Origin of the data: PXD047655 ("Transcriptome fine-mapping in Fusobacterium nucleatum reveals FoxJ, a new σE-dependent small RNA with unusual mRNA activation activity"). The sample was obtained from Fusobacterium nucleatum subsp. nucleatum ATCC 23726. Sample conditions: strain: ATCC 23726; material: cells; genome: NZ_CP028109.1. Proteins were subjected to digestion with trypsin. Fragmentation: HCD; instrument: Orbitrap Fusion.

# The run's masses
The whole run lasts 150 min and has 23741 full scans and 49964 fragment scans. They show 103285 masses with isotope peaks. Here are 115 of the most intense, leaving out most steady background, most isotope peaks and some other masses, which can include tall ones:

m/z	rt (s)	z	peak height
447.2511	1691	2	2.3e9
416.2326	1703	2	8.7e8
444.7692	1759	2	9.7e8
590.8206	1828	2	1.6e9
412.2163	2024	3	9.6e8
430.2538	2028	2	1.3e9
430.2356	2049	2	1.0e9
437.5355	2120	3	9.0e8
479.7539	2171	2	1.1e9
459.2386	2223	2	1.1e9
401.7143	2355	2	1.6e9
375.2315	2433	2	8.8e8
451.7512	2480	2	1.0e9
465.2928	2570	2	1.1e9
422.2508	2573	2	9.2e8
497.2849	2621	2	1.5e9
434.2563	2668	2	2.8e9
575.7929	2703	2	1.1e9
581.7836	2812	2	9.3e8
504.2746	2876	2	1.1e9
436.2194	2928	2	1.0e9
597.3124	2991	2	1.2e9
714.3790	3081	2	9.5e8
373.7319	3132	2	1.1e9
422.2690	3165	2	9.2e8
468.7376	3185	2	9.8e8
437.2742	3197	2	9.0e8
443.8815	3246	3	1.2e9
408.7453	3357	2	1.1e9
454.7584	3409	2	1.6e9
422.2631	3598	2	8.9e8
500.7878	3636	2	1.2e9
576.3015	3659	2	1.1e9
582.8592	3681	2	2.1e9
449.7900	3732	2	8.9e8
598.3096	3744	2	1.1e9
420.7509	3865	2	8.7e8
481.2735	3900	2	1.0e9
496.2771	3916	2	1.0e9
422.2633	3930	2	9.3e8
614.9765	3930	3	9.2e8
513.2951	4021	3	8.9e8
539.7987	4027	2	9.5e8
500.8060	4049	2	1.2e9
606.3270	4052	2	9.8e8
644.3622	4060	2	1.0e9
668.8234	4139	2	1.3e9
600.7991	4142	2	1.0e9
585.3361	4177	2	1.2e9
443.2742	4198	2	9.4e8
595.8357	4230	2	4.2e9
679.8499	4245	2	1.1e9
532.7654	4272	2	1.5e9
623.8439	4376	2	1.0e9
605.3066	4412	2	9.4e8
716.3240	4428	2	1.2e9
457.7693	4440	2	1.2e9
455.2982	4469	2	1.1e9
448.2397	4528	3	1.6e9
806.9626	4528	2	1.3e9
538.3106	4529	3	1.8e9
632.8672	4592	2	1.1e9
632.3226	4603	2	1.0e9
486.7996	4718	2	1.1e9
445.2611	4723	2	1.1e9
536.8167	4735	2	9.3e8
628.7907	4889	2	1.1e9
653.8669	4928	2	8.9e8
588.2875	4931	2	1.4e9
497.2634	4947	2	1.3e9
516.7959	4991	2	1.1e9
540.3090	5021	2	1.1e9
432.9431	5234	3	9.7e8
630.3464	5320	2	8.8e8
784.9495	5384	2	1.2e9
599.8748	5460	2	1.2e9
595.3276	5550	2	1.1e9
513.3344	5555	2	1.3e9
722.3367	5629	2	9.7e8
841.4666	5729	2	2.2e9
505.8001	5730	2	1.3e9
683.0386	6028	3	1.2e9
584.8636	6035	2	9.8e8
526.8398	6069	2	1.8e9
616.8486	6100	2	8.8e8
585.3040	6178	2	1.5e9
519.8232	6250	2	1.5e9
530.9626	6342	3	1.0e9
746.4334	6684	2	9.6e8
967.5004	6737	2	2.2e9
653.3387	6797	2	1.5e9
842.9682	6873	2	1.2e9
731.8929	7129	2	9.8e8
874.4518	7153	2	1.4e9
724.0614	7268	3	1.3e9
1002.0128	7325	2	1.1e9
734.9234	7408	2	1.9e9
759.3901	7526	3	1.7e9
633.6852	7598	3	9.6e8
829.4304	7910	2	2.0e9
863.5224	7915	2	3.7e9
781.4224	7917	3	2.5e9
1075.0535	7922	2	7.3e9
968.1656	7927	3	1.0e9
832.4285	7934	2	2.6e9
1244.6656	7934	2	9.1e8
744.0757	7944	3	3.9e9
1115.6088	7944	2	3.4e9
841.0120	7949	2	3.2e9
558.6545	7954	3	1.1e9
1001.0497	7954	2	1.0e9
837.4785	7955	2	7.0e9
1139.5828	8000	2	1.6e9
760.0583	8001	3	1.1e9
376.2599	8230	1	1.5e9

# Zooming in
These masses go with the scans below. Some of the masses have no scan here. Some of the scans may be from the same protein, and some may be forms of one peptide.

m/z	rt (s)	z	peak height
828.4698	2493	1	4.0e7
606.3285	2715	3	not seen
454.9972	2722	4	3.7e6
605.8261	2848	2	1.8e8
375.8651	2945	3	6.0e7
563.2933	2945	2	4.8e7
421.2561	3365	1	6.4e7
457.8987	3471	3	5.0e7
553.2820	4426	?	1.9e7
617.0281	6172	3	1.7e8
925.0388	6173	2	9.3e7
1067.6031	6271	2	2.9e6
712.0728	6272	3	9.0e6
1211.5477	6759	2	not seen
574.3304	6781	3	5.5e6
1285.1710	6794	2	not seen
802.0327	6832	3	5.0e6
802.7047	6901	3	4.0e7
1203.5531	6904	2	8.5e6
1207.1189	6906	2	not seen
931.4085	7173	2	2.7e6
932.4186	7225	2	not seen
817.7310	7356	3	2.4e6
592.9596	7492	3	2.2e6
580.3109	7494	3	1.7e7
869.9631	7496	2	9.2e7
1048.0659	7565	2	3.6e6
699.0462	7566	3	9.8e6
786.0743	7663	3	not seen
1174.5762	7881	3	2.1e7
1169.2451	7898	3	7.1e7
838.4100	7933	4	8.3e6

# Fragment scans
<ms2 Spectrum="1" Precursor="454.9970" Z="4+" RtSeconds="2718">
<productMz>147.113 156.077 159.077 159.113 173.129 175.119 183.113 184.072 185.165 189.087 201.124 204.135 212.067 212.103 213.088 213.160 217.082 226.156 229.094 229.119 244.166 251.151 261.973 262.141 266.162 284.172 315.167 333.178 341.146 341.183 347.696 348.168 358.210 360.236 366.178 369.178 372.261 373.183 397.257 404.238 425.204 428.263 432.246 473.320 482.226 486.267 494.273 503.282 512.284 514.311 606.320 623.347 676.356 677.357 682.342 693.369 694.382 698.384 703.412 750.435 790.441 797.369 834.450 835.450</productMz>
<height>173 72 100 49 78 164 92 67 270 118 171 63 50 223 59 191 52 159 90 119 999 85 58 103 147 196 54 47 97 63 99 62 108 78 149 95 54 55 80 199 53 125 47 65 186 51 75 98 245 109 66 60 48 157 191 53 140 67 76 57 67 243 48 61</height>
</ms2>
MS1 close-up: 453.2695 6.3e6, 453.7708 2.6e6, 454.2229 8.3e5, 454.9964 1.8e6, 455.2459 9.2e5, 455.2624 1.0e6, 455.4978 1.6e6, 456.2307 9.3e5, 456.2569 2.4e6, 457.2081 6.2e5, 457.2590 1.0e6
First choice: NNIHKVEVANSVDLHK
ID confidence: near certain, 99%
From: Leucine-rich repeat domain-containing protein (HMPREF0397_0753, D5RC18)
Fragment ions: y1 at 147.113 | b2-NH3 at 212.067 | b2 at 229.094 | y2-H2O at 266.162 | y2 at 284.172 | y6-NH3 2+ at 341.183 | y3 at 397.257 | y4-H2O at 494.273 | b9 2+ at 503.282 | y4 at 512.284 | y6 at 698.384 | b7 at 835.450

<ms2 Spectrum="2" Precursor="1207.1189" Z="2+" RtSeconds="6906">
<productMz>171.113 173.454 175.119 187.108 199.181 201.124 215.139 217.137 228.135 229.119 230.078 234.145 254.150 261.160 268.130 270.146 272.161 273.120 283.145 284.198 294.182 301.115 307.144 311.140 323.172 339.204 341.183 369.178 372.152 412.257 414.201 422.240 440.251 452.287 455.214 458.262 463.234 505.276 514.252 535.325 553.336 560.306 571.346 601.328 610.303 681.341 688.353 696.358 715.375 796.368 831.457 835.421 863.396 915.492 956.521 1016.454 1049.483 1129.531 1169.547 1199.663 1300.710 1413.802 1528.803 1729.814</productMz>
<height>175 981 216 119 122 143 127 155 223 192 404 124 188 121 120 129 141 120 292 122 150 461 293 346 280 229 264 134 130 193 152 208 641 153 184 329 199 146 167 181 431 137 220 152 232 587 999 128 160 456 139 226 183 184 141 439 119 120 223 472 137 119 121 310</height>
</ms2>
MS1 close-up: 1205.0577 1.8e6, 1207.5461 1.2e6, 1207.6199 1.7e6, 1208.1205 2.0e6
First choice: GLTSVIIPSTVESIGYDAFGVC[+57.0215]K
ID confidence: near certain, 99%
From: Leucine-rich repeat domain-containing protein (HMPREF0397_0753, D5RC18)
Fragment ions: b2 at 171.113 | b3-H2O at 254.150 | b3 at 272.161 | y2 at 307.144 | b4-H2O at 341.183 | b5-H2O at 440.251 | b5 at 458.262 | y4 at 463.234 | internal-PSTVE at 514.252 | b6-H2O at 553.336 | b6 at 571.346 | y5 at 610.303 | y6 at 681.341 | y7 at 796.368 | y9 at 1016.454 | y10 at 1129.531 | y16 at 1729.814

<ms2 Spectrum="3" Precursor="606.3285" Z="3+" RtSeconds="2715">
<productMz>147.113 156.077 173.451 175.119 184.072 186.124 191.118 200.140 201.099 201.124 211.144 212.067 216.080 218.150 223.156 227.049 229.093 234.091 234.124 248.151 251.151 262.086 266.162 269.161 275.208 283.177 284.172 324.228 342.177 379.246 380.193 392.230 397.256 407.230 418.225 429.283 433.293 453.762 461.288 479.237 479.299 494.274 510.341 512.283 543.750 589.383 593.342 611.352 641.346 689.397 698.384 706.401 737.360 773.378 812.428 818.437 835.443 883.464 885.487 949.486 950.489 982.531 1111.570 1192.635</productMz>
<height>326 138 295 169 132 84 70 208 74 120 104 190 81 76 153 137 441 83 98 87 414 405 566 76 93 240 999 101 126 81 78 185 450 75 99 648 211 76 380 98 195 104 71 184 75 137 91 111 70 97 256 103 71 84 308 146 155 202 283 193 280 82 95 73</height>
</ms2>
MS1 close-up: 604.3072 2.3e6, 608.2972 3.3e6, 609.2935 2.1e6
Same neutral mass as scan 1, in a different charge state and at about the same time. Shared peaks include scan 1's b2, b7, y1, y2, y3, y4 and y6.
First choice: NNIHKVEVANSVDLHK
ID confidence: near certain, 99%
From: Leucine-rich repeat domain-containing protein (HMPREF0397_0753, D5RC18)
Fragment ions: y1 at 147.113 | a2 at 201.099 | b2-NH3 at 212.067 | b2 at 229.093 | y2-H2O at 266.162 | y2 at 284.172 | b3 at 342.177 | y3-H2O at 379.246 | y3 at 397.256 | b7 2+ at 418.225 | b4 at 479.237 | y4-H2O at 494.274 | y4 at 512.283 | y5-H2O at 593.342 | y5 at 611.352 | y6 at 698.384 | b6 at 706.401 | y7 at 812.428 | b7 at 835.443 | y8 at 883.464 | y9 at 982.531 | y10 at 1111.570 | y11-H2O at 1192.635

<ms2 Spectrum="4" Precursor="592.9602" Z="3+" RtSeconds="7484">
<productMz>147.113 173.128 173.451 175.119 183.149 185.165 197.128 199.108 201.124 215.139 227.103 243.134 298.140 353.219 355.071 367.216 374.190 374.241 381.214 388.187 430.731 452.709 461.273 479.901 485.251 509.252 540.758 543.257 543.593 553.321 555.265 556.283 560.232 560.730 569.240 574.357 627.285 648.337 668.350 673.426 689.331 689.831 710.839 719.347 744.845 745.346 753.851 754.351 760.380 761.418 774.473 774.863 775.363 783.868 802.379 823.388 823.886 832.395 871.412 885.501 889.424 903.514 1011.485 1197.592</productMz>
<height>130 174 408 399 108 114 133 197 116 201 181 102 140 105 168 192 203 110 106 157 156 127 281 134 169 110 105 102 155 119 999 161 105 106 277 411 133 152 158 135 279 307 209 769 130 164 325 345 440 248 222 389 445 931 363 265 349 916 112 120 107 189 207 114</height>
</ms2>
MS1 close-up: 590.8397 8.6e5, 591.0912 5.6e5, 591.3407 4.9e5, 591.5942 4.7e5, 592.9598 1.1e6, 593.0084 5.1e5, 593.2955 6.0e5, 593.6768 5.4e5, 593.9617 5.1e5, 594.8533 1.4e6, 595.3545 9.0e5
First choice: not identified

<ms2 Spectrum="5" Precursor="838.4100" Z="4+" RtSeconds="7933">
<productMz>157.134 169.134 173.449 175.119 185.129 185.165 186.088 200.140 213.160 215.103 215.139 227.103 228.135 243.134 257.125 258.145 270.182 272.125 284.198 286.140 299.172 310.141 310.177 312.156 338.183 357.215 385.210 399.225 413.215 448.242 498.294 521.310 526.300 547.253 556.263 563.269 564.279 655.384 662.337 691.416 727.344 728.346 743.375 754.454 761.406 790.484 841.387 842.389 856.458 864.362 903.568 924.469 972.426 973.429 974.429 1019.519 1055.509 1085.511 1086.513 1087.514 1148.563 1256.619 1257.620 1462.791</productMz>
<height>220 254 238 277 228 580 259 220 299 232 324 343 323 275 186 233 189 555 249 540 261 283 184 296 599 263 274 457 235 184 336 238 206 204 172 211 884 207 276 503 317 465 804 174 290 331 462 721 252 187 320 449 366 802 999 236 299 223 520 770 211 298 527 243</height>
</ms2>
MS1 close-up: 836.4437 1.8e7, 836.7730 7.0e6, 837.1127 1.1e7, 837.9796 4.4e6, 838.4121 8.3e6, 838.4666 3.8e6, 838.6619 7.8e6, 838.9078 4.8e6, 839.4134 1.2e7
First choice: LEPSSFAMNELSELNLPETVEYIGASAFYK selected as M+1
ID confidence: toss-up, 45%
Close rivals: LEPSSFAMNELSELN[+0.9840]LPETVEYIGASAFYK, long shot, 10%; LEPSSFAMN[+0.9840]ELSELNLPETVEYIGASAFYK, long shot, 5%
Either deamidation, or the instrument picked a heavier isotope.
From: Leucine-rich repeat domain-containing protein (HMPREF0397_0753, D5RC18), if the peptide is right
Fragment ions, assuming the first: a2 at 215.139 | b2 at 243.134 | y2 at 310.177 | y7 at 743.375 | y8 at 856.458 | y9 at 1019.519 | y10 at 1148.563

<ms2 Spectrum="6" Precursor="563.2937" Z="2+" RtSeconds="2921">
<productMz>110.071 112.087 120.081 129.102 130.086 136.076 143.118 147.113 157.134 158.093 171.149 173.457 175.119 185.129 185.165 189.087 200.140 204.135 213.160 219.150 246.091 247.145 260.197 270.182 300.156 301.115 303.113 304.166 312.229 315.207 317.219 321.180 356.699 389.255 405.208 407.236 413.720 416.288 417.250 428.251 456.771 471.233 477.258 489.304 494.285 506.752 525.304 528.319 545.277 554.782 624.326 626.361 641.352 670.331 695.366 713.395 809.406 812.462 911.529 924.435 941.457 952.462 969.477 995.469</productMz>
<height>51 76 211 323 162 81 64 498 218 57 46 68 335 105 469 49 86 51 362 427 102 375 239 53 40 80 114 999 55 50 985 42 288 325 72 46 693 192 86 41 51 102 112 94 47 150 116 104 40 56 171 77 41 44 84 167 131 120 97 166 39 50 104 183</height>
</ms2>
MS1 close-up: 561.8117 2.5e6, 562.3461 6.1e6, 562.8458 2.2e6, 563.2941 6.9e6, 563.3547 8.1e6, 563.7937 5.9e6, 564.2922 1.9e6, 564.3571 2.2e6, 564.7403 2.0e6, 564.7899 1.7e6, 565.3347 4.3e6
First choice: IADNAFYRR
ID confidence: near certain, 99%
From: Leucine-rich repeat domain-containing protein (HMPREF0397_0753, D5RC18)
Fragment ions: immonium R-NH3 at 112.087 | immonium F at 120.081 | immonium Y at 136.076 | a2 at 157.134 | y1-NH3 at 158.093 | y1 at 175.119 | b2 at 185.129 | b3 at 300.156 | internal-ADN at 301.115 | y4 2+ at 321.180 | y5 2+ at 356.699 | y6-NH3 2+ at 405.208 | y6 2+ at 413.720 | y7 2+ at 471.233 | y3-NH3 at 477.258 | y3 at 494.285 | y8 2+ at 506.752 | precursor-NH3 2+ at 554.782 | y4-NH3 at 624.326 | y4 at 641.352 | y5-NH3 at 695.366 | y6-NH3 at 809.406 | y7-NH3 at 924.435 | y7 at 941.457 | y8-NH3 at 995.469
Apparently also in the isolation window: VLVVSHGATLK [z=2] - y1 at 147.113 | b2 at 213.160 | y2 at 260.197 | b3 at 312.229 | y5 at 489.304 | y6 at 626.361 | y7 at 713.395 | y8 at 812.462 | y9 at 911.529

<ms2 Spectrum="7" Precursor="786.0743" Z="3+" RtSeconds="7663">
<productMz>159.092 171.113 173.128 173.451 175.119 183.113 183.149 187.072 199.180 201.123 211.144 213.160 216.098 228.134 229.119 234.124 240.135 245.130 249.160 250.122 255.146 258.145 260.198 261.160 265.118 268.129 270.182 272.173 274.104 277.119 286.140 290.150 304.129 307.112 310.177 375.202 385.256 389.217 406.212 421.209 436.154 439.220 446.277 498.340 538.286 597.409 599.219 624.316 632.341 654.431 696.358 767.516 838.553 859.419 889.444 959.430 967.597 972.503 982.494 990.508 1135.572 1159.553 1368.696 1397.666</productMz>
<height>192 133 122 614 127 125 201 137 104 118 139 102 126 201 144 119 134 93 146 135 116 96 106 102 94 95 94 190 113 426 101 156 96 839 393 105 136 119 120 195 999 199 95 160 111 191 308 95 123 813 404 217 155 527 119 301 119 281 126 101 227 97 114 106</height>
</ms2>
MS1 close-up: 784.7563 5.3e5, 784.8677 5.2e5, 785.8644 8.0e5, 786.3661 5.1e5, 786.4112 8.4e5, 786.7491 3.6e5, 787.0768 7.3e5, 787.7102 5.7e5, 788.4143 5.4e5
First choice: GLTSVIIPSTVESIGYDAFGVCK
ID confidence: toss-up, 40%
From: Leucine-rich repeat domain-containing protein (HMPREF0397_0753, D5RC18), if the peptide is right
Fragment ions: b2 at 171.113 | y2 at 250.122 | y4 at 406.212 | y6 at 624.316 | y9 at 959.430 | y19-H2O 2+ at 990.508 | y11 at 1159.553

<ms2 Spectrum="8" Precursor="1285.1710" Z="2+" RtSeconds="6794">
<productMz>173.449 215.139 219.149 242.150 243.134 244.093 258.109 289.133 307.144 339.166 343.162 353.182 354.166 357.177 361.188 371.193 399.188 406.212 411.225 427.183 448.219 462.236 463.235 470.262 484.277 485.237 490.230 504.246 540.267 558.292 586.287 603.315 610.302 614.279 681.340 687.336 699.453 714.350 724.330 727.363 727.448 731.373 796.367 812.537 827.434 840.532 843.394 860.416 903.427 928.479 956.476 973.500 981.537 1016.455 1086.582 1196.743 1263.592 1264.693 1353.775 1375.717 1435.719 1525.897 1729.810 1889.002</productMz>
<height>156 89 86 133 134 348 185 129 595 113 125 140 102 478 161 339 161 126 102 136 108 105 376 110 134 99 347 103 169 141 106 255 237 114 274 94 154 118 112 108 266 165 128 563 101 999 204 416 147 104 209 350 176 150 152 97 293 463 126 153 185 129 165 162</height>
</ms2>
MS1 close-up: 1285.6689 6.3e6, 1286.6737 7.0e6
Compared with scan 2, the neutral mass is about 156.10 Da heavier. The peaks in common include scan 2's y2, y4, y5, y6, y7, y9 and y16. Shifted by that mass: that scan's b6 to 727.448 (b7 here).
First choice: RGLTSVIIPSTVESIGYDAFGVC[+57.0215]K
ID confidence: very likely, 90%
From: Leucine-rich repeat domain-containing protein (HMPREF0397_0753, D5RC18)
Fragment ions: y2-H2O at 289.133 | y2 at 307.144 | y3 at 406.212 | y4 at 463.235 | y5 at 610.302 | y6 at 681.340 | a7 at 699.453 | b7 at 727.448 | y7 at 796.367 | a8 at 812.537 | b8 at 840.532 | y9 at 1016.455 | b13 at 1353.775 | y16 at 1729.810 | b18 at 1889.002

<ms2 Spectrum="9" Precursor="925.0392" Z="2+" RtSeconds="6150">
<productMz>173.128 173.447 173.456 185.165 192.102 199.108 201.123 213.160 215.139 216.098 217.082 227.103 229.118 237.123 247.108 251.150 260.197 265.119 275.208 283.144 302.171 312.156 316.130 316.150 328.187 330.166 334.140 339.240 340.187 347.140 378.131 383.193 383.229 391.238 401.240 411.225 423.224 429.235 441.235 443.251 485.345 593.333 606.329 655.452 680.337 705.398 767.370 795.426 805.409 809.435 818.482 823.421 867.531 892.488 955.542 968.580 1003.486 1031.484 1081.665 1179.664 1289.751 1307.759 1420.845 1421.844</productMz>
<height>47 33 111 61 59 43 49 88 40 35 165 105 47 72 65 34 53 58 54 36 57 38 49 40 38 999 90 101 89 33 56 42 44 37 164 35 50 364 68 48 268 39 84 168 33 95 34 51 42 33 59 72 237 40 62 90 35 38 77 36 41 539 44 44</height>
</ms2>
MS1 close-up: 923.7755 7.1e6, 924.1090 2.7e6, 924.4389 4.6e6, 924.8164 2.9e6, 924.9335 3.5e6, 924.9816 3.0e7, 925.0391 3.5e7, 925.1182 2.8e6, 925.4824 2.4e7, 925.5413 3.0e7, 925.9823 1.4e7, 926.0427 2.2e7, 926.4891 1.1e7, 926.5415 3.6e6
First choice: TDLVIPELTPDGLPLKK
ID confidence: near certain, 99%
From: Leucine-rich repeat domain-containing protein (HMPREF0397_0753, D5RC18)
Fragment ions: internal-LV-CO at 185.165 | internal-TP at 199.108 | internal-DL-CO at 201.123 | internal-LV at 213.160 | internal-LT at 215.139 | b2 at 217.082 | internal-PE at 227.103 | internal-DL at 229.118 | y2 at 275.208 | a3 at 302.171 | b3-H2O at 312.156 | internal-DLV at 328.187 | b3 at 330.166 | internal-PLK at 339.240 | internal-IPE at 340.187 | internal-PDGL at 383.193 | a4 at 401.240 | b4-H2O at 411.225 | b4 at 429.235 | internal-PELT at 441.235 | y4 at 485.345 | internal-PDGLPL at 593.333 | y6 at 655.452 | y8 at 867.531 | y9 at 968.580 | y10 at 1081.665 | y12-H2O at 1289.751 | y12 at 1307.759 | y13 at 1420.845 | y13 iso1 at 1421.844
Apparently also in the isolation window: YTSLDSNLHIVSQMLK [z=2] - y2 at 260.197 | b2 at 265.119 | y3 at 391.238 | y5 at 606.329 | y6 at 705.398 | y7 at 818.482 | y8 at 955.542 | b9 at 1031.484

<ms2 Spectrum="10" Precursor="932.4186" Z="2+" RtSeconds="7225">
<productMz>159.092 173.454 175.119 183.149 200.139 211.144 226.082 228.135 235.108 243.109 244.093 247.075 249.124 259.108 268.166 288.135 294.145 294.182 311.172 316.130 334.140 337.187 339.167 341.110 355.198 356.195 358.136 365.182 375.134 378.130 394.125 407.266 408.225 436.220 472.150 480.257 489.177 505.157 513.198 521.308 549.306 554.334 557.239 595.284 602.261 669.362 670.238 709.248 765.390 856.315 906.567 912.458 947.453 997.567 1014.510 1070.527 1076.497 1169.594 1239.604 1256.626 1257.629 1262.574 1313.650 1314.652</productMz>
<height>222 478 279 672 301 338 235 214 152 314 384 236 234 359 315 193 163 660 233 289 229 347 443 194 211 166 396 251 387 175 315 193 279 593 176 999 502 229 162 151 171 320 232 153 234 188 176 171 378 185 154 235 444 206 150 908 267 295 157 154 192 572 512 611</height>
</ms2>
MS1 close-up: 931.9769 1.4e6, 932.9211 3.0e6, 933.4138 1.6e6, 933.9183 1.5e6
First choice: MDQNIWEYDDFIFK
ID confidence: near certain, 99%
From: Leucine-rich repeat domain-containing protein (HMPREF0397_0753, D5RC18)
Fragment ions: immonium W at 159.092 | b2 at 247.075 | y2 at 294.182 | internal-QNI at 356.195 | internal-DQN at 358.136 | b3 at 375.134 | internal-DDF at 378.130 | internal-YDD at 394.125 | y3 at 407.266 | b4-NH3 at 472.150 | b4 at 489.177 | y4 at 554.334 | b5 at 602.261 | y5 at 669.362 | y7 at 947.453 | y8 at 1076.497 | y9 at 1262.574

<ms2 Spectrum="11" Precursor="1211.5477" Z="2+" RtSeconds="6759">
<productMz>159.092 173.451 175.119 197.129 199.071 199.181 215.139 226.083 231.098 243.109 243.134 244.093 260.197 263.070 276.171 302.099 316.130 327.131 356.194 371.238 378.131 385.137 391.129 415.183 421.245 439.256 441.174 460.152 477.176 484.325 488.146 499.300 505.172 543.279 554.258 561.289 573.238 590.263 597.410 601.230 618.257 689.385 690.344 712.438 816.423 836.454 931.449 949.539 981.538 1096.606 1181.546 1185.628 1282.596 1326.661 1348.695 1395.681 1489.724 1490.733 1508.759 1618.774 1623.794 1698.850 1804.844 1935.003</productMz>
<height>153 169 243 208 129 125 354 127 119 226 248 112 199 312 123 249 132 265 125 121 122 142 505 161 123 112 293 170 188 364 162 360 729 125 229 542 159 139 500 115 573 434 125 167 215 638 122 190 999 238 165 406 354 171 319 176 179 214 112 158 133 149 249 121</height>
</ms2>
First choice: M[+15.9949]DQNIWEYDDFIFKGDELK
ID confidence: near certain, 99%
From: Leucine-rich repeat domain-containing protein (HMPREF0397_0753, D5RC18)
Fragment ions: immonium W at 159.092 | b2-CH4SO at 199.071 | y2 at 260.197 | b2 at 263.070 | internal-GDE at 302.099 | b3-CH4SO at 327.131 | internal-QNI at 356.194 | internal-DDF at 378.131 | b3 at 391.129 | internal-GDEL at 415.183 | b4-CH4SO at 441.174 | a4 at 477.176 | b4-NH3 at 488.146 | b4 at 505.172 | y5-H2O at 543.279 | b5-CH4SO at 554.258 | y5 at 561.289 | a5 at 590.263 | b5-NH3 at 601.230 | b5 at 618.257 | y6 at 689.385 | y7 at 836.454 | y8 at 949.539 | y9 at 1096.606 | y11 at 1326.661 | y12 at 1489.724 | y12 iso1 at 1490.733 | y13 at 1618.774 | y14 at 1804.844

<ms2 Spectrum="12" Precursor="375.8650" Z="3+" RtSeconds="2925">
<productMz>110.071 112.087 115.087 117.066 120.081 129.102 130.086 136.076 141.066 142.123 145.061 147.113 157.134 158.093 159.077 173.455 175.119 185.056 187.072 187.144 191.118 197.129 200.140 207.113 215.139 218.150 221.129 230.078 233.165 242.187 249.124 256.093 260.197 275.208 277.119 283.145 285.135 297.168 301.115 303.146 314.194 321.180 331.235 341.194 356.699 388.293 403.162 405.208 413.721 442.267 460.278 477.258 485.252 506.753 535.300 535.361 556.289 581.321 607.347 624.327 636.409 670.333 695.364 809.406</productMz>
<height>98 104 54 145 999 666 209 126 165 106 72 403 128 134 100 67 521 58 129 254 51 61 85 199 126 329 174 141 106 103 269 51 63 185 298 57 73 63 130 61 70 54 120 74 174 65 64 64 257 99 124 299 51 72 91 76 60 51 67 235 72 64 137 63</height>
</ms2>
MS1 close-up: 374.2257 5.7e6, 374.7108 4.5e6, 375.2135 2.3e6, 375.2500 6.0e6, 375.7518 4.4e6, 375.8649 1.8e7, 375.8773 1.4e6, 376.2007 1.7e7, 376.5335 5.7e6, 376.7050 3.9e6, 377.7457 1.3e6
Same neutral mass as scan 6, in a different charge state and at about the same time. Shared peaks include scan 6's y1, y4 2+, y5 2+, y6 2+ and y8 2+.
First choice: IADNAFYRR
ID confidence: near certain, 99%
From: Leucine-rich repeat domain-containing protein (HMPREF0397_0753, D5RC18)
Fragment ions: immonium R-NH3 at 112.087 | immonium F at 120.081 | immonium Y at 136.076 | a2 at 157.134 | y1-NH3 at 158.093 | y1 at 175.119 | internal-ADN at 301.115 | y2-NH3 at 314.194 | y4 2+ at 321.180 | y5 2+ at 356.699 | y6-NH3 2+ at 405.208 | y6 2+ at 413.721 | y3-NH3 at 477.258 | y8 2+ at 506.753 | y4-NH3 at 624.327 | y5-NH3 at 695.364 | y6-NH3 at 809.406

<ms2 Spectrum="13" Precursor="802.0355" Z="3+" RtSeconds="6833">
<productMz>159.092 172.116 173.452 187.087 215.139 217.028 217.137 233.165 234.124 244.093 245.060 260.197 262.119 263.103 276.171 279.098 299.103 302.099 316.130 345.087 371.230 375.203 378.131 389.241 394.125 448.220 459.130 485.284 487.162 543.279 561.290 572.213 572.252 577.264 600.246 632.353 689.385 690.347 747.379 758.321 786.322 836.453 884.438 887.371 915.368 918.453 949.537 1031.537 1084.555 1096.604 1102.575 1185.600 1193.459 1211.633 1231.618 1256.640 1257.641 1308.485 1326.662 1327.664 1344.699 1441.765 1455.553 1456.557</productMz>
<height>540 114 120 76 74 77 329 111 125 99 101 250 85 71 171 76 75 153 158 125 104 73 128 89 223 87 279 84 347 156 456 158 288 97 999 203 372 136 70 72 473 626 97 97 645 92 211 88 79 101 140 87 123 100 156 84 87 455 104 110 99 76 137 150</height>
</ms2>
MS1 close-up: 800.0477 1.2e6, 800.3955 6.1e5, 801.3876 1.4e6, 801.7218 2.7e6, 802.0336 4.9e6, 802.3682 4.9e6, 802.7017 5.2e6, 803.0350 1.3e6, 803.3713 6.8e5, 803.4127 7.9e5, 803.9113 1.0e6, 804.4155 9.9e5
Relative to scan 11, this peptide measures about 18.00 Da lighter. The peaks in common include scan 11's y2, y5, y6, y7, y8, y9 and y11.
First choice: M[+15.9949]D[-18.0106]QNIWEYDDFIFKGDELK
ID confidence: very likely, 90%
From: Leucine-rich repeat domain-containing protein (HMPREF0397_0753, D5RC18)
Fragment ions: immonium W at 159.092 | b2 at 245.060 | y2 at 260.197 | internal-DF at 263.103 | internal-FK at 276.171 | internal-YD at 279.098 | internal-GDE at 302.099 | internal-WE at 316.130 | y3-H2O at 371.230 | internal-DDF at 378.131 | y3 at 389.241 | internal-YDD at 394.125 | internal-FKGD at 448.220 | b4 at 487.162 | y5-H2O at 543.279 | y5 at 561.290 | a5 at 572.252 | b5 at 600.246 | y6 at 689.385 | b6 at 786.322 | y7 at 836.453 | a7 at 887.371 | b7 at 915.368 | y8 at 949.537 | y9 at 1096.604 | b9 at 1193.459 | y10 at 1211.633 | b10 at 1308.485 | y11 at 1326.662 | y11 iso1 at 1327.664 | b11 at 1455.553 | b11 iso1 at 1456.557

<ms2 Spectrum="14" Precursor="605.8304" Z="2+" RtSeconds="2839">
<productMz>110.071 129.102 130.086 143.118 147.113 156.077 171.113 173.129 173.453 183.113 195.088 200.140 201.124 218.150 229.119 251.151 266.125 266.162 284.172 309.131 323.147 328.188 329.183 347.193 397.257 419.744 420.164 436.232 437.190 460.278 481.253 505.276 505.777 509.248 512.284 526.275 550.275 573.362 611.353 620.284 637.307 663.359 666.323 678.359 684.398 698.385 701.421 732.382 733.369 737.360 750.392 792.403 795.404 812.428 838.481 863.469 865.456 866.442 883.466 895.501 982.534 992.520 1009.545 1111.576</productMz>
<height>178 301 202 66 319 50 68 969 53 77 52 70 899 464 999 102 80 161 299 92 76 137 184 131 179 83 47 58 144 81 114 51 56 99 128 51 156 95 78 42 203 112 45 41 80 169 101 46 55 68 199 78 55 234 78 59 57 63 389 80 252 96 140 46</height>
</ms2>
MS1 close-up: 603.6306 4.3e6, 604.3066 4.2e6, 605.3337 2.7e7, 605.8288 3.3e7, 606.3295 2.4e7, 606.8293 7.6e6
Compared with scan 1, the neutral mass is about 606.31 Da lighter. Recurring here: scan 1's y1, y2, y3, y4 and y6.
First choice: VEVANSVDLHK
ID confidence: very likely, 90%
From: Leucine-rich repeat domain-containing protein (HMPREF0397_0753, D5RC18)
Fragment ions: immonium H at 110.071 | y1-H2O at 129.102 | y1-NH3 at 130.086 | internal-VA-CO at 143.118 | y1 at 147.113 | internal-VA at 171.113 | a2 at 201.124 | b2 at 229.119 | internal-LH at 251.151 | y2-H2O at 266.162 | y2 at 284.172 | b3 at 328.188 | y3 at 397.257 | y4 at 512.284 | y5 at 611.353 | y6 at 698.385 | y7-NH3 at 795.404 | y7 at 812.428 | y8-H2O at 865.456 | y8-NH3 at 866.442 | y8 at 883.466 | y9 at 982.534 | y10 at 1111.576
Apparently also in the isolation window: SINGHQLIEAK [z=2] - y2 at 218.150 | y3 at 347.193 | y4 at 460.278 | b5 at 509.248 | y5 at 573.362 | b6 at 637.307 | y6 at 701.421 | b7 at 750.392 | y7 at 838.481 | y8 at 895.501 | b9 at 992.520 | y9 at 1009.545

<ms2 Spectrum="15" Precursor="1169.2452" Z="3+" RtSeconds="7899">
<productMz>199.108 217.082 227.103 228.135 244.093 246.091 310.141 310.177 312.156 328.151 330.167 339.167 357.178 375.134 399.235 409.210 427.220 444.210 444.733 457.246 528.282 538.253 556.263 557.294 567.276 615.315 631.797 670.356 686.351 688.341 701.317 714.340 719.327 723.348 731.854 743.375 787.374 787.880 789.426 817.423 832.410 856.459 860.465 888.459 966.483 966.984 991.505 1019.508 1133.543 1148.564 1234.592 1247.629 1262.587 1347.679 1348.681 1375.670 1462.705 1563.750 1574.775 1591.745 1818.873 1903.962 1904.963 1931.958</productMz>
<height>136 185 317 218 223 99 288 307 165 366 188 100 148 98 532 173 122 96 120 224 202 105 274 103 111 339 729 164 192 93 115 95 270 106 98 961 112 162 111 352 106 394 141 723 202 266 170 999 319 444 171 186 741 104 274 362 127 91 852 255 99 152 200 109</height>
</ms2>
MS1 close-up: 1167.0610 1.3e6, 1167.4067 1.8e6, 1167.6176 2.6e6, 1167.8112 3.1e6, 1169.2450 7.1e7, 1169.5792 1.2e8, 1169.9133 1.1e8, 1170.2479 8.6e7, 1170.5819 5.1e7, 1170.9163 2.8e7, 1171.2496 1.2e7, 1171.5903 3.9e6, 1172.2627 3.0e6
First choice: RLEPSSFAMNELSELNLPETVEYIGASAFYK
ID confidence: near certain, 99%
From: Leucine-rich repeat domain-containing protein (HMPREF0397_0753, D5RC18)
Fragment ions: internal-EP-CO at 199.108 | internal-SE at 217.082 | internal-EP at 227.103 | internal-LN at 228.135 | internal-NE at 244.093 | internal-MN at 246.091 | internal-PET-H2O at 310.141 | y2 at 310.177 | internal-ELS-H2O at 312.156 | internal-PET at 328.151 | internal-ELS at 330.167 | internal-NEL-H2O at 339.167 | internal-NEL at 357.178 | internal-MNE at 375.134 | b3 at 399.235 | internal-LEPS at 427.220 | internal-NELS at 444.210 | b8 2+ at 444.733 | y3 at 457.246 | y4 at 528.282 | internal-PETVE at 556.263 | b10 2+ at 567.276 | y5 at 615.315 | b11 2+ at 631.797 | b6 at 670.356 | y6 at 686.351 | b12 2+ at 688.341 | internal-PETVEY at 719.327 | b13-NH3 2+ at 723.348 | b13 2+ at 731.854 | y7 at 743.375 | b14-H2O 2+ at 787.374 | b14-H2O 2+ iso1 at 787.880 | a7 at 789.426 | b7 at 817.423 | y8 at 856.459 | a8 at 860.465 | b8 at 888.459 | b17 2+ at 966.483 | b17 2+ iso1 at 966.984 | a9 at 991.505 | b9 at 1019.508 | b10 at 1133.543 | y10 at 1148.564 | a11 at 1234.592 | y11 at 1247.629 | b11 at 1262.587 | a12 at 1347.679 | y12 at 1348.681 | b12 at 1375.670 | b13 at 1462.705 | a14 at 1563.750 | y14 at 1574.775 | b14 at 1591.745 | b16 at 1818.873 | a17 at 1903.962 | a17 iso1 at 1904.963 | b17 at 1931.958

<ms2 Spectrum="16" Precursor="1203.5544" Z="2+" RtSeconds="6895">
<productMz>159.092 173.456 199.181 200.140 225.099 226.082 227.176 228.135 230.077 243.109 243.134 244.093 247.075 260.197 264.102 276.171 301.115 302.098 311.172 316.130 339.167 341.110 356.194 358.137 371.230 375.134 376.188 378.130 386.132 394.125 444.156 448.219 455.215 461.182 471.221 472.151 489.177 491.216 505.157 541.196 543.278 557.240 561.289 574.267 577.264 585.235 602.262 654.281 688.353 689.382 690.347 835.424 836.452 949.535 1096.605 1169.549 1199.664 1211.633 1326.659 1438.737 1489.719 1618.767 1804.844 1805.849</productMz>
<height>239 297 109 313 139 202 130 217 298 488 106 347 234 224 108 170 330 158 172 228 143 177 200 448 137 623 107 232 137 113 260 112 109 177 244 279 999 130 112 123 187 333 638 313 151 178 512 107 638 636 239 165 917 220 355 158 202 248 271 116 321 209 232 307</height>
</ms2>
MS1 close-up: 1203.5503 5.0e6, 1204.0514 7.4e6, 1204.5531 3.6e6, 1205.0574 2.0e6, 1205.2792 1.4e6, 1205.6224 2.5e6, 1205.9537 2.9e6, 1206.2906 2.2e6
Compared with scan 11, the neutral mass is about 15.99 Da lighter. Shared peaks include that scan's y6, y7, y8, y9, y11, y12, y13 and y14. Shifted by that mass: that scan's b3 to 375.134, b4 to 489.177, b5 to 602.262.
First choice: MDQNIWEYDDFIFKGDELK
ID confidence: near certain, 99%
From: Leucine-rich repeat domain-containing protein (HMPREF0397_0753, D5RC18)
Fragment ions: immonium W at 159.092 | internal-NI-CO at 200.140 | internal-NI at 228.135 | internal-QN at 243.109 | internal-EL at 243.134 | internal-DQ at 244.093 | b2 at 247.075 | y2 at 260.197 | internal-FK at 276.171 | internal-GDE at 302.098 | internal-WE at 316.130 | internal-QNI at 356.194 | internal-DQN at 358.137 | y3-H2O at 371.230 | b3 at 375.134 | internal-DFI at 376.188 | internal-DDF at 378.130 | internal-YDD at 394.125 | internal-FKGD at 448.219 | a4 at 461.182 | internal-DQNI at 471.221 | b4-NH3 at 472.151 | b4 at 489.177 | internal-DDFI at 491.216 | internal-YDDF at 541.196 | y5-H2O at 543.278 | y5 at 561.289 | a5 at 574.267 | b5-NH3 at 585.235 | b5 at 602.262 | y6 at 689.382 | y7 at 836.452 | y8 at 949.535 | y9 at 1096.605 | y10 at 1211.633 | y11 at 1326.659 | y12 at 1489.719 | y13 at 1618.767 | y14 at 1804.844 | y14 iso1 at 1805.849

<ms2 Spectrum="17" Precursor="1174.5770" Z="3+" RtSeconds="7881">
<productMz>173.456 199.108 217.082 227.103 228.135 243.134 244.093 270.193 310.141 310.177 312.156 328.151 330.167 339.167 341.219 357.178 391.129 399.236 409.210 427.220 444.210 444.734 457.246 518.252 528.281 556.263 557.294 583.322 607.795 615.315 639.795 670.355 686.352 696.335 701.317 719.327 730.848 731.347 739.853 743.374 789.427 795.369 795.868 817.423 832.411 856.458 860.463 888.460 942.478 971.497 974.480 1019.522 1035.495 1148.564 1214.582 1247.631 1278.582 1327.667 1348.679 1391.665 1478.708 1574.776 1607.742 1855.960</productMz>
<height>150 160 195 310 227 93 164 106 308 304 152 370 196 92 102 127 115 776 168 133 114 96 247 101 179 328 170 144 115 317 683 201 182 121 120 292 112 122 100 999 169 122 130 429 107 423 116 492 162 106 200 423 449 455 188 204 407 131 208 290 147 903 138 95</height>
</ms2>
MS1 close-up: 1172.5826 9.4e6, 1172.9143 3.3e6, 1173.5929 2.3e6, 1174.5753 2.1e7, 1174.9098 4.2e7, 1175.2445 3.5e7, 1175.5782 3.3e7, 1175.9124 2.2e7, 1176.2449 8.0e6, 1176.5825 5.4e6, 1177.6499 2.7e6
Compared with scan 15, this peptide measures about 16.00 Da heavier. The peaks in common include that scan's y5, y6, y7, y8, y10, y11, y12 and y14. Moved by the same mass, divided by the ion's charge: that scan's b9 to 1035.495, b11 to 1278.582, b11 2+ to 639.795, b12 to 1391.665, b12 2+ to 696.335.
First choice: RLEPSSFAM[+15.9949]NELSELNLPETVEYIGASAFYK
ID confidence: near certain, 99%
From: Leucine-rich repeat domain-containing protein (HMPREF0397_0753, D5RC18)
Fragment ions: internal-EP-CO at 199.108 | internal-SE at 217.082 | internal-EP at 227.103 | internal-LN at 228.135 | internal-LE at 243.134 | internal-NE at 244.093 | b2 at 270.193 | internal-PET-H2O at 310.141 | y2 at 310.177 | internal-ELS-H2O at 312.156 | internal-PET at 328.151 | internal-ELS at 330.167 | internal-NEL-H2O at 339.167 | internal-LNL at 341.219 | internal-NEL at 357.178 | internal-M[+15.9949]NE at 391.129 | b3 at 399.236 | internal-LEPS at 427.220 | internal-NELS at 444.210 | b8 2+ at 444.734 | y3 at 457.246 | b9 2+ at 518.252 | y4 at 528.281 | internal-PETVE at 556.263 | b5 at 583.322 | y5 at 615.315 | b11 2+ at 639.795 | b6 at 670.355 | y6 at 686.352 | b12 2+ at 696.335 | internal-PETVEY at 719.327 | b13-H2O 2+ at 730.848 | b13-H2O 2+ iso1 at 731.347 | b13 2+ at 739.853 | y7 at 743.374 | a7 at 789.427 | b14-H2O 2+ at 795.369 | b14-NH3 2+ at 795.868 | b7 at 817.423 | y8 at 856.458 | a8 at 860.463 | b8 at 888.460 | b9-CH4SO at 971.497 | b17 2+ at 974.480 | y9 at 1019.522 | b9 at 1035.495 | y10 at 1148.564 | b11-CH4SO at 1214.582 | y11 at 1247.631 | b11 at 1278.582 | b12-CH4SO at 1327.667 | y12 at 1348.679 | b12 at 1391.665 | b13 at 1478.708 | y14 at 1574.776 | b14 at 1607.742

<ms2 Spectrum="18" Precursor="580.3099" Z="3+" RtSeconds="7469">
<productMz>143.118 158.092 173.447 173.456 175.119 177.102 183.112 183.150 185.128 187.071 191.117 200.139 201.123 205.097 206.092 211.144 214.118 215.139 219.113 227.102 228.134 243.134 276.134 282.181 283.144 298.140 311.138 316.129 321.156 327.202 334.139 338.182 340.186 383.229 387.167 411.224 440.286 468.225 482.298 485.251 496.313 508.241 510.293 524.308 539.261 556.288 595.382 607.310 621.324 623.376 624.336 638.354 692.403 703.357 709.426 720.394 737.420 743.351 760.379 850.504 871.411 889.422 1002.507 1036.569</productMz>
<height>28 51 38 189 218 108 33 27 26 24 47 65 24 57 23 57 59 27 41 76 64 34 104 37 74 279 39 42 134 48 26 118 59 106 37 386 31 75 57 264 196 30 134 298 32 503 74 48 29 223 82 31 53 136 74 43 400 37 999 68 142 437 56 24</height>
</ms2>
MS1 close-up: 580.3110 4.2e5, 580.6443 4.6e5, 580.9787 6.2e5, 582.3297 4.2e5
First choice: LPEALVNIEGFAFYR
ID confidence: near certain, 99%
From: Leucine-rich repeat domain-containing protein (HMPREF0397_0753, D5RC18)
Fragment ions: y1-NH3 at 158.092 | y1 at 175.119 | internal-GF-CO at 177.102 | a2 at 183.150 | internal-AL at 185.128 | internal-EG at 187.071 | internal-FA-CO at 191.117 | internal-NI-CO at 200.139 | internal-GF at 205.097 | b2 at 211.144 | internal-VN at 214.118 | internal-IE-CO at 215.139 | internal-FA at 219.113 | internal-PE at 227.102 | internal-NI at 228.134 | internal-IE at 243.134 | internal-GFA at 276.134 | internal-FY-CO at 283.144 | internal-PEA at 298.140 | internal-FY at 311.138 | internal-EGF-H2O at 316.129 | y2-NH3 at 321.156 | internal-LVN at 327.202 | internal-EGF at 334.139 | y2 at 338.182 | b3 at 340.186 | a4 at 383.229 | b4 at 411.224 | internal-LVNI at 440.286 | y3-NH3 at 468.225 | y3 at 485.251 | a5 at 496.313 | internal-PEALV at 510.293 | b5 at 524.308 | y4-NH3 at 539.261 | y4 at 556.288 | a6 at 595.382 | b6 at 623.376 | internal-PEALVN at 624.336 | y5 at 703.357 | a7 at 709.426 | b7-NH3 at 720.394 | b7 at 737.420 | y6-NH3 at 743.351 | y6 at 760.379 | b8 at 850.504 | y7-H2O at 871.411 | y7 at 889.422 | y8 at 1002.507 | b10 at 1036.569

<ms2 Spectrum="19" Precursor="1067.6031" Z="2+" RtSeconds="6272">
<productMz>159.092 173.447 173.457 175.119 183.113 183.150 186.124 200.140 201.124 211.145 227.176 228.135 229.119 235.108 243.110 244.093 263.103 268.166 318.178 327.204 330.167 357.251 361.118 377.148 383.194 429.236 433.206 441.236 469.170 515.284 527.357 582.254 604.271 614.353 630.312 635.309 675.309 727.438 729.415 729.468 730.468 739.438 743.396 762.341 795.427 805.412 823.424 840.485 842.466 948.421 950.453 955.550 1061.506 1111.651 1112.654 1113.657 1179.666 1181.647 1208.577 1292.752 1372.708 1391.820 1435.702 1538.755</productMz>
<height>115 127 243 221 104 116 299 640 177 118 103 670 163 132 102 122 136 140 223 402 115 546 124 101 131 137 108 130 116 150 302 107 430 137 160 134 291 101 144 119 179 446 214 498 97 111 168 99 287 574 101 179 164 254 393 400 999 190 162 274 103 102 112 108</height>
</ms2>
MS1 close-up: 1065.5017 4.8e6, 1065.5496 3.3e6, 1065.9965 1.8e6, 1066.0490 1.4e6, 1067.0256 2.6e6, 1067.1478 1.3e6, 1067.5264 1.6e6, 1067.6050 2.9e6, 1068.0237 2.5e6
First choice: VEGKTDLVIPELTPDGLPLK
ID confidence: near certain, 99%
From: Leucine-rich repeat domain-containing protein (HMPREF0397_0753, D5RC18)
Fragment ions: a2 at 201.124 | b2 at 229.119 | internal-GLP at 268.166 | internal-TDL at 330.167 | y3 at 357.251 | internal-PDGL at 383.194 | internal-TDLV at 429.236 | internal-PELT at 441.236 | b5 at 515.284 | y5 at 527.357 | b6 at 630.312 | y7 at 739.438 | b7 at 743.396 | b15-H2O 2+ at 795.427 | y8 at 840.485 | b8 at 842.466 | b9 at 955.550 | y11 at 1179.666 | b11 at 1181.647 | y12 at 1292.752 | y13 at 1391.820
Apparently also in the isolation window: NLVQNEGGLFIWSAGNDGNK [z=2] - b2 at 228.135 | y3 at 318.178 | b3 at 327.204 | y4 at 433.206 | y6 at 604.271 | y7 at 675.309 | y8 at 762.341 | y9 at 948.421 | y10 at 1061.506 | y11 at 1208.577 | y14 at 1435.702

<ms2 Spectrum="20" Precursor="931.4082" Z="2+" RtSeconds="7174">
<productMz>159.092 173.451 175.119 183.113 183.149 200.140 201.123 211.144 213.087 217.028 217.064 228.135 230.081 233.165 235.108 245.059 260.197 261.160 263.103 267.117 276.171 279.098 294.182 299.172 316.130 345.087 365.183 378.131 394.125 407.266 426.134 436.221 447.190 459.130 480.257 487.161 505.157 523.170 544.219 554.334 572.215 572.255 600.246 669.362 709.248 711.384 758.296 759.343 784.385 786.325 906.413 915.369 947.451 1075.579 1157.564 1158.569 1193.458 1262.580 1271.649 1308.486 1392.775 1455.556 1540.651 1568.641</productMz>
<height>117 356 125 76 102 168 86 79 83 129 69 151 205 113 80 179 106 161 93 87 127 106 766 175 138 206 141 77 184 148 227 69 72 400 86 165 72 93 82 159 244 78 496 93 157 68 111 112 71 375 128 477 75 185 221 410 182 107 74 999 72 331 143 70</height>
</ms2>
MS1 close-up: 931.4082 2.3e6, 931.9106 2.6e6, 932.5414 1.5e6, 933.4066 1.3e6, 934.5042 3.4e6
Against scan 13, the neutral mass is about 542.28 Da lighter. Recurring here: scan 13's b2, b4, b5, b6, b7, b9, b10 and b11. Moved by the same mass: that scan's y9 to 554.334 (y4 here), y10 to 669.362 (y5 here), y11 to 784.385 (y6 here).
First choice: M[+15.9949]D[-18.0106]QNIWEYDDFIFK
ID confidence: very likely, 90%
From: Leucine-rich repeat domain-containing protein (HMPREF0397_0753, D5RC18)
Fragment ions: immonium W at 159.092 | internal-NI-CO at 200.140 | a2 at 217.064 | internal-NI at 228.135 | internal-FI-CO at 233.165 | internal-DF-CO at 235.108 | b2 at 245.059 | internal-FI at 261.160 | internal-DF at 263.103 | y2-H2O at 276.171 | internal-YD at 279.098 | y2 at 294.182 | internal-WE at 316.130 | internal-DDF at 378.131 | internal-YDD at 394.125 | y3 at 407.266 | b4 at 487.161 | internal-EYDD at 523.170 | y4 at 554.334 | a5 at 572.255 | b5 at 600.246 | y5 at 669.362 | y6 at 784.385 | b6 at 786.325 | b7 at 915.369 | y7 at 947.451 | b9 at 1193.458 | y9 at 1262.580 | b10 at 1308.486 | b11 at 1455.556 | a12 at 1540.651 | b12 at 1568.641

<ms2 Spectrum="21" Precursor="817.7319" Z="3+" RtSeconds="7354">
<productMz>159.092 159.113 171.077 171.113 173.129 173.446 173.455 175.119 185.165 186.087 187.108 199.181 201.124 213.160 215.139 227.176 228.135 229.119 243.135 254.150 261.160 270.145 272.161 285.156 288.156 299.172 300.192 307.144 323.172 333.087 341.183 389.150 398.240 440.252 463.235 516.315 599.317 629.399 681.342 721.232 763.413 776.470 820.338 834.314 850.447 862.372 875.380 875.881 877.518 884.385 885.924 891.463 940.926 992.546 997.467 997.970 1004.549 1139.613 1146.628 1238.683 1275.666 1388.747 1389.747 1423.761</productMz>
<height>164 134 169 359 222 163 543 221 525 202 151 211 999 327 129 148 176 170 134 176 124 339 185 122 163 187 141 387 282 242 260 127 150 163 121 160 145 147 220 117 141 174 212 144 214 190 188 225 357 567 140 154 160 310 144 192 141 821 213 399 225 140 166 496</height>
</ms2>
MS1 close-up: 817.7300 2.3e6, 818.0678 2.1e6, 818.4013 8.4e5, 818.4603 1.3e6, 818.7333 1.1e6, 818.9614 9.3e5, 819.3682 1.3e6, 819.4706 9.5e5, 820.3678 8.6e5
First choice: GLTSVIIPSTVESIGYDAFGVC[+57.0215]K and a calcium ion in place of two protons (+37.947 Da), position not fixed by the fragments
ID confidence: toss-up, 40%
From: Leucine-rich repeat domain-containing protein (HMPREF0397_0753, D5RC18), if the peptide is right
Fragment ions: b2 at 171.113 | b3-H2O at 254.150 | internal-TSV-H2O at 270.145 | b3 at 272.161 | internal-TSV at 288.156 | internal-SVI at 300.192 | y2 at 307.144 | b4-H2O at 341.183 | b5-H2O at 440.252 | y4 at 463.235 | y6 at 681.342 | y7 at 834.314 | y16-H2O 2+ at 875.380 | y16-H2O 2+ iso1 at 875.881 | y16 2+ at 884.385 | y17 2+ at 940.926 | y18 2+ at 997.467 | y18 2+ iso1 at 997.970

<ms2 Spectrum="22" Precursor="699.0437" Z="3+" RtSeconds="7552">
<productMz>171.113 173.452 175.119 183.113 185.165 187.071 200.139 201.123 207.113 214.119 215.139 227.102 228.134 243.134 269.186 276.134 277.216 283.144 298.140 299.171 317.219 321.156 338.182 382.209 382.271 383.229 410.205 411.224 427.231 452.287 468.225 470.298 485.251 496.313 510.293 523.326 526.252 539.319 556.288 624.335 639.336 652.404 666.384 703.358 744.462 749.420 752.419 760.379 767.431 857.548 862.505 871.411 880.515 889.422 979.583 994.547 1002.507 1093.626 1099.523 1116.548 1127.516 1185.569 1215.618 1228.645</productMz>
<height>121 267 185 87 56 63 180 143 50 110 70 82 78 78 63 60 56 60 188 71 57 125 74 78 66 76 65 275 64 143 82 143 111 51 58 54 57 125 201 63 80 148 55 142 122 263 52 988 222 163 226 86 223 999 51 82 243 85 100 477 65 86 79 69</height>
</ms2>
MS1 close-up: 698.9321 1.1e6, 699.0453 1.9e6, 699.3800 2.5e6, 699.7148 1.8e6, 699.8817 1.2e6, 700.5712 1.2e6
Compared with scan 18, this peptide measures about 356.20 Da heavier. Shared peaks include scan 18's y1, y2, y3, y4, y5, y6, y7 and y8. Moved by the same mass: scan 18's b4 to 767.431 (b7 here), b5 to 880.515 (b8 here), b6 to 979.583 (b9 here), b7 to 1093.626 (b10 here).
First choice: EVKLPEALVNIEGFAFYR
ID confidence: near certain, 99%
From: Leucine-rich repeat domain-containing protein (HMPREF0397_0753, D5RC18)
Fragment ions: y1 at 175.119 | internal-EG at 187.071 | internal-NI-CO at 200.139 | a2 at 201.123 | internal-VN at 214.119 | internal-IE-CO at 215.139 | internal-PE at 227.102 | internal-NI at 228.134 | internal-IE at 243.134 | internal-GFA at 276.134 | internal-PEA at 298.140 | y2-NH3 at 321.156 | y2 at 338.182 | internal-LPEA at 411.224 | b4-H2O at 452.287 | y3-NH3 at 468.225 | b4 at 470.298 | y3 at 485.251 | internal-PEALV at 510.293 | y4 at 556.288 | internal-PEALVN at 624.335 | y5 at 703.358 | b7-H2O at 749.420 | y6 at 760.379 | b7 at 767.431 | b8-H2O at 862.505 | y7-H2O at 871.411 | b8 at 880.515 | y7 at 889.422 | b9 at 979.583 | y8 at 1002.507 | b10 at 1093.626 | y9-NH3 at 1099.523 | y9 at 1116.548 | y10 at 1215.618

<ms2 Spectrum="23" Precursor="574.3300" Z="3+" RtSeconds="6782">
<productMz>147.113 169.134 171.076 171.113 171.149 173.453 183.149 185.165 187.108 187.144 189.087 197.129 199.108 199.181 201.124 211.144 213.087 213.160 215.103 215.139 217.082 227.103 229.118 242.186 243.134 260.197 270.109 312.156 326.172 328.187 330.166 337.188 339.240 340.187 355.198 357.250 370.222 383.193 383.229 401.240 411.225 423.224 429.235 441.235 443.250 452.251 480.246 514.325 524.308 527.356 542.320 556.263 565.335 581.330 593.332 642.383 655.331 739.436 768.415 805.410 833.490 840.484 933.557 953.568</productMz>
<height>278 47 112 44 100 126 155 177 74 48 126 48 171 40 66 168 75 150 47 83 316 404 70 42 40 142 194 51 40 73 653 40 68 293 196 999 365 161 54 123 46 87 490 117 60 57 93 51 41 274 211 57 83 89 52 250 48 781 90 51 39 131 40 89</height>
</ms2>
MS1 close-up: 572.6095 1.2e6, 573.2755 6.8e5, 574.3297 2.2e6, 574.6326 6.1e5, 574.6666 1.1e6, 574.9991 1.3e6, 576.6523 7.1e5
Against scan 9, the neutral mass is about 128.10 Da lighter. Recurring here: scan 9's b2, b3 and b4. Shifted by that mass: scan 9's y2 to 147.113 (y1 here), y4 to 357.250 (y3 here), y6 to 527.356 (y5 here), y8 to 739.436 (y7 here), y9 to 840.484 (y8 here).
First choice: TDLVIPELTPDGLPLK
ID confidence: near certain, 99%
From: Leucine-rich repeat domain-containing protein (HMPREF0397_0753, D5RC18)
Fragment ions: y1 at 147.113 | internal-GL at 171.113 | internal-IP-CO at 183.149 | internal-LV-CO at 185.165 | internal-LT-CO at 187.144 | a2 at 189.087 | internal-LT-H2O at 197.129 | internal-TP at 199.108 | internal-DL-CO at 201.124 | internal-IP at 211.144 | internal-PD at 213.087 | internal-LV at 213.160 | internal-LT at 215.139 | b2 at 217.082 | internal-PE at 227.103 | internal-DL at 229.118 | y2-H2O at 242.186 | internal-EL at 243.134 | y2 at 260.197 | internal-PDG at 270.109 | b3-H2O at 312.156 | internal-DLV at 328.187 | b3 at 330.166 | y3-H2O at 339.240 | internal-IPE at 340.187 | y3 at 357.250 | y7 2+ at 370.222 | internal-PDGL at 383.193 | a4 at 401.240 | b4-H2O at 411.225 | b4 at 429.235 | internal-PELT at 441.235 | internal-PDGLP at 480.246 | a5 at 514.325 | b5-H2O at 524.308 | y5 at 527.356 | b5 at 542.320 | y11-H2O 2+ at 581.330 | internal-PDGLPL at 593.332 | y6 at 642.383 | y7 at 739.436 | b7 at 768.415 | y8 at 840.484 | y9 at 953.568

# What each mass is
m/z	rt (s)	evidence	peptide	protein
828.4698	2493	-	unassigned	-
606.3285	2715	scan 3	NNIHKVEVANSVDLHK	Leucine-rich repeat domain-containing protein (D5RC18)
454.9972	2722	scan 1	NNIHKVEVANSVDLHK	Leucine-rich repeat domain-containing protein (D5RC18)
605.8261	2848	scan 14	VEVANSVDLHK	Leucine-rich repeat domain-containing protein (D5RC18)
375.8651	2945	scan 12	IADNAFYRR	Leucine-rich repeat domain-containing protein (D5RC18)
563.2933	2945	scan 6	IADNAFYRR	Leucine-rich repeat domain-containing protein (D5RC18)
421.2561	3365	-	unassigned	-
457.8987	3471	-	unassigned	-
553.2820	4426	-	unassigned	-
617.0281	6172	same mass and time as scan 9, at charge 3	TDLVIPELTPDGLPLKK	Leucine-rich repeat domain-containing protein (D5RC18)
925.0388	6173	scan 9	TDLVIPELTPDGLPLKK	Leucine-rich repeat domain-containing protein (D5RC18)
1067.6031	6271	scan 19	VEGKTDLVIPELTPDGLPLK	Leucine-rich repeat domain-containing protein (D5RC18)
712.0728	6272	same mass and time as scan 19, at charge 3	VEGKTDLVIPELTPDGLPLK	Leucine-rich repeat domain-containing protein (D5RC18)
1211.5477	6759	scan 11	M[+15.9949]DQNIWEYDDFIFKGDELK	Leucine-rich repeat domain-containing protein (D5RC18)
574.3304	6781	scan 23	TDLVIPELTPDGLPLK	Leucine-rich repeat domain-containing protein (D5RC18)
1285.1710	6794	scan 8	RGLTSVIIPSTVESIGYDAFGVC[+57.0215]K	Leucine-rich repeat domain-containing protein (D5RC18)
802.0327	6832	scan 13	M[+15.9949]D[-18.0106]QNIWEYDDFIFKGDELK	Leucine-rich repeat domain-containing protein (D5RC18)
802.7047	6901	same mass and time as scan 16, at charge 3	MDQNIWEYDDFIFKGDELK	Leucine-rich repeat domain-containing protein (D5RC18)
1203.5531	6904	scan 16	MDQNIWEYDDFIFKGDELK	Leucine-rich repeat domain-containing protein (D5RC18)
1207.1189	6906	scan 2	GLTSVIIPSTVESIGYDAFGVC[+57.0215]K	Leucine-rich repeat domain-containing protein (D5RC18)
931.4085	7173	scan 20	M[+15.9949]D[-18.0106]QNIWEYDDFIFK	Leucine-rich repeat domain-containing protein (D5RC18)
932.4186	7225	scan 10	MDQNIWEYDDFIFK	Leucine-rich repeat domain-containing protein (D5RC18)
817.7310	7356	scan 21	GLTSVIIPSTVESIGYDAFGVC[+57.0215]K with a calcium ion in place of two protons (+37.947 Da) (unlocalised) (only a guess)	Leucine-rich repeat domain-containing protein (D5RC18), if the peptide is right
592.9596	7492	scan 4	unassigned	-
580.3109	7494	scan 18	LPEALVNIEGFAFYR	Leucine-rich repeat domain-containing protein (D5RC18)
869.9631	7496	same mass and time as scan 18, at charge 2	LPEALVNIEGFAFYR	Leucine-rich repeat domain-containing protein (D5RC18)
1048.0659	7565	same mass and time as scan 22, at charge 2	EVKLPEALVNIEGFAFYR	Leucine-rich repeat domain-containing protein (D5RC18)
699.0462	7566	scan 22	EVKLPEALVNIEGFAFYR	Leucine-rich repeat domain-containing protein (D5RC18)
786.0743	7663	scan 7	GLTSVIIPSTVESIGYDAFGVCK (only a guess)	Leucine-rich repeat domain-containing protein (D5RC18), if the peptide is right
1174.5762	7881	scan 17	RLEPSSFAM[+15.9949]NELSELNLPETVEYIGASAFYK	Leucine-rich repeat domain-containing protein (D5RC18)
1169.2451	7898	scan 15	RLEPSSFAMNELSELNLPETVEYIGASAFYK	Leucine-rich repeat domain-containing protein (D5RC18)
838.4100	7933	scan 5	LEPSSFAMNELSELNLPETVEYIGASAFYK selected as M+1 (only a guess)	Leucine-rich repeat domain-containing protein (D5RC18), if the peptide is right

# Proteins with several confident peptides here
- Scans 1, 2, 3, 6, 8, 9, 10, 11, 12, 13, 14, 15, 16, 17, 18, 19, 20, 22 and 23: 13 peptides of Leucine-rich repeat domain-containing protein (HMPREF0397_0753, D5RC18). These scans cover residues 1-19, 31-83, 86-103, 117-147 and 170-185 of its 197 residues. Scans 5, 7 and 21 may belong here too.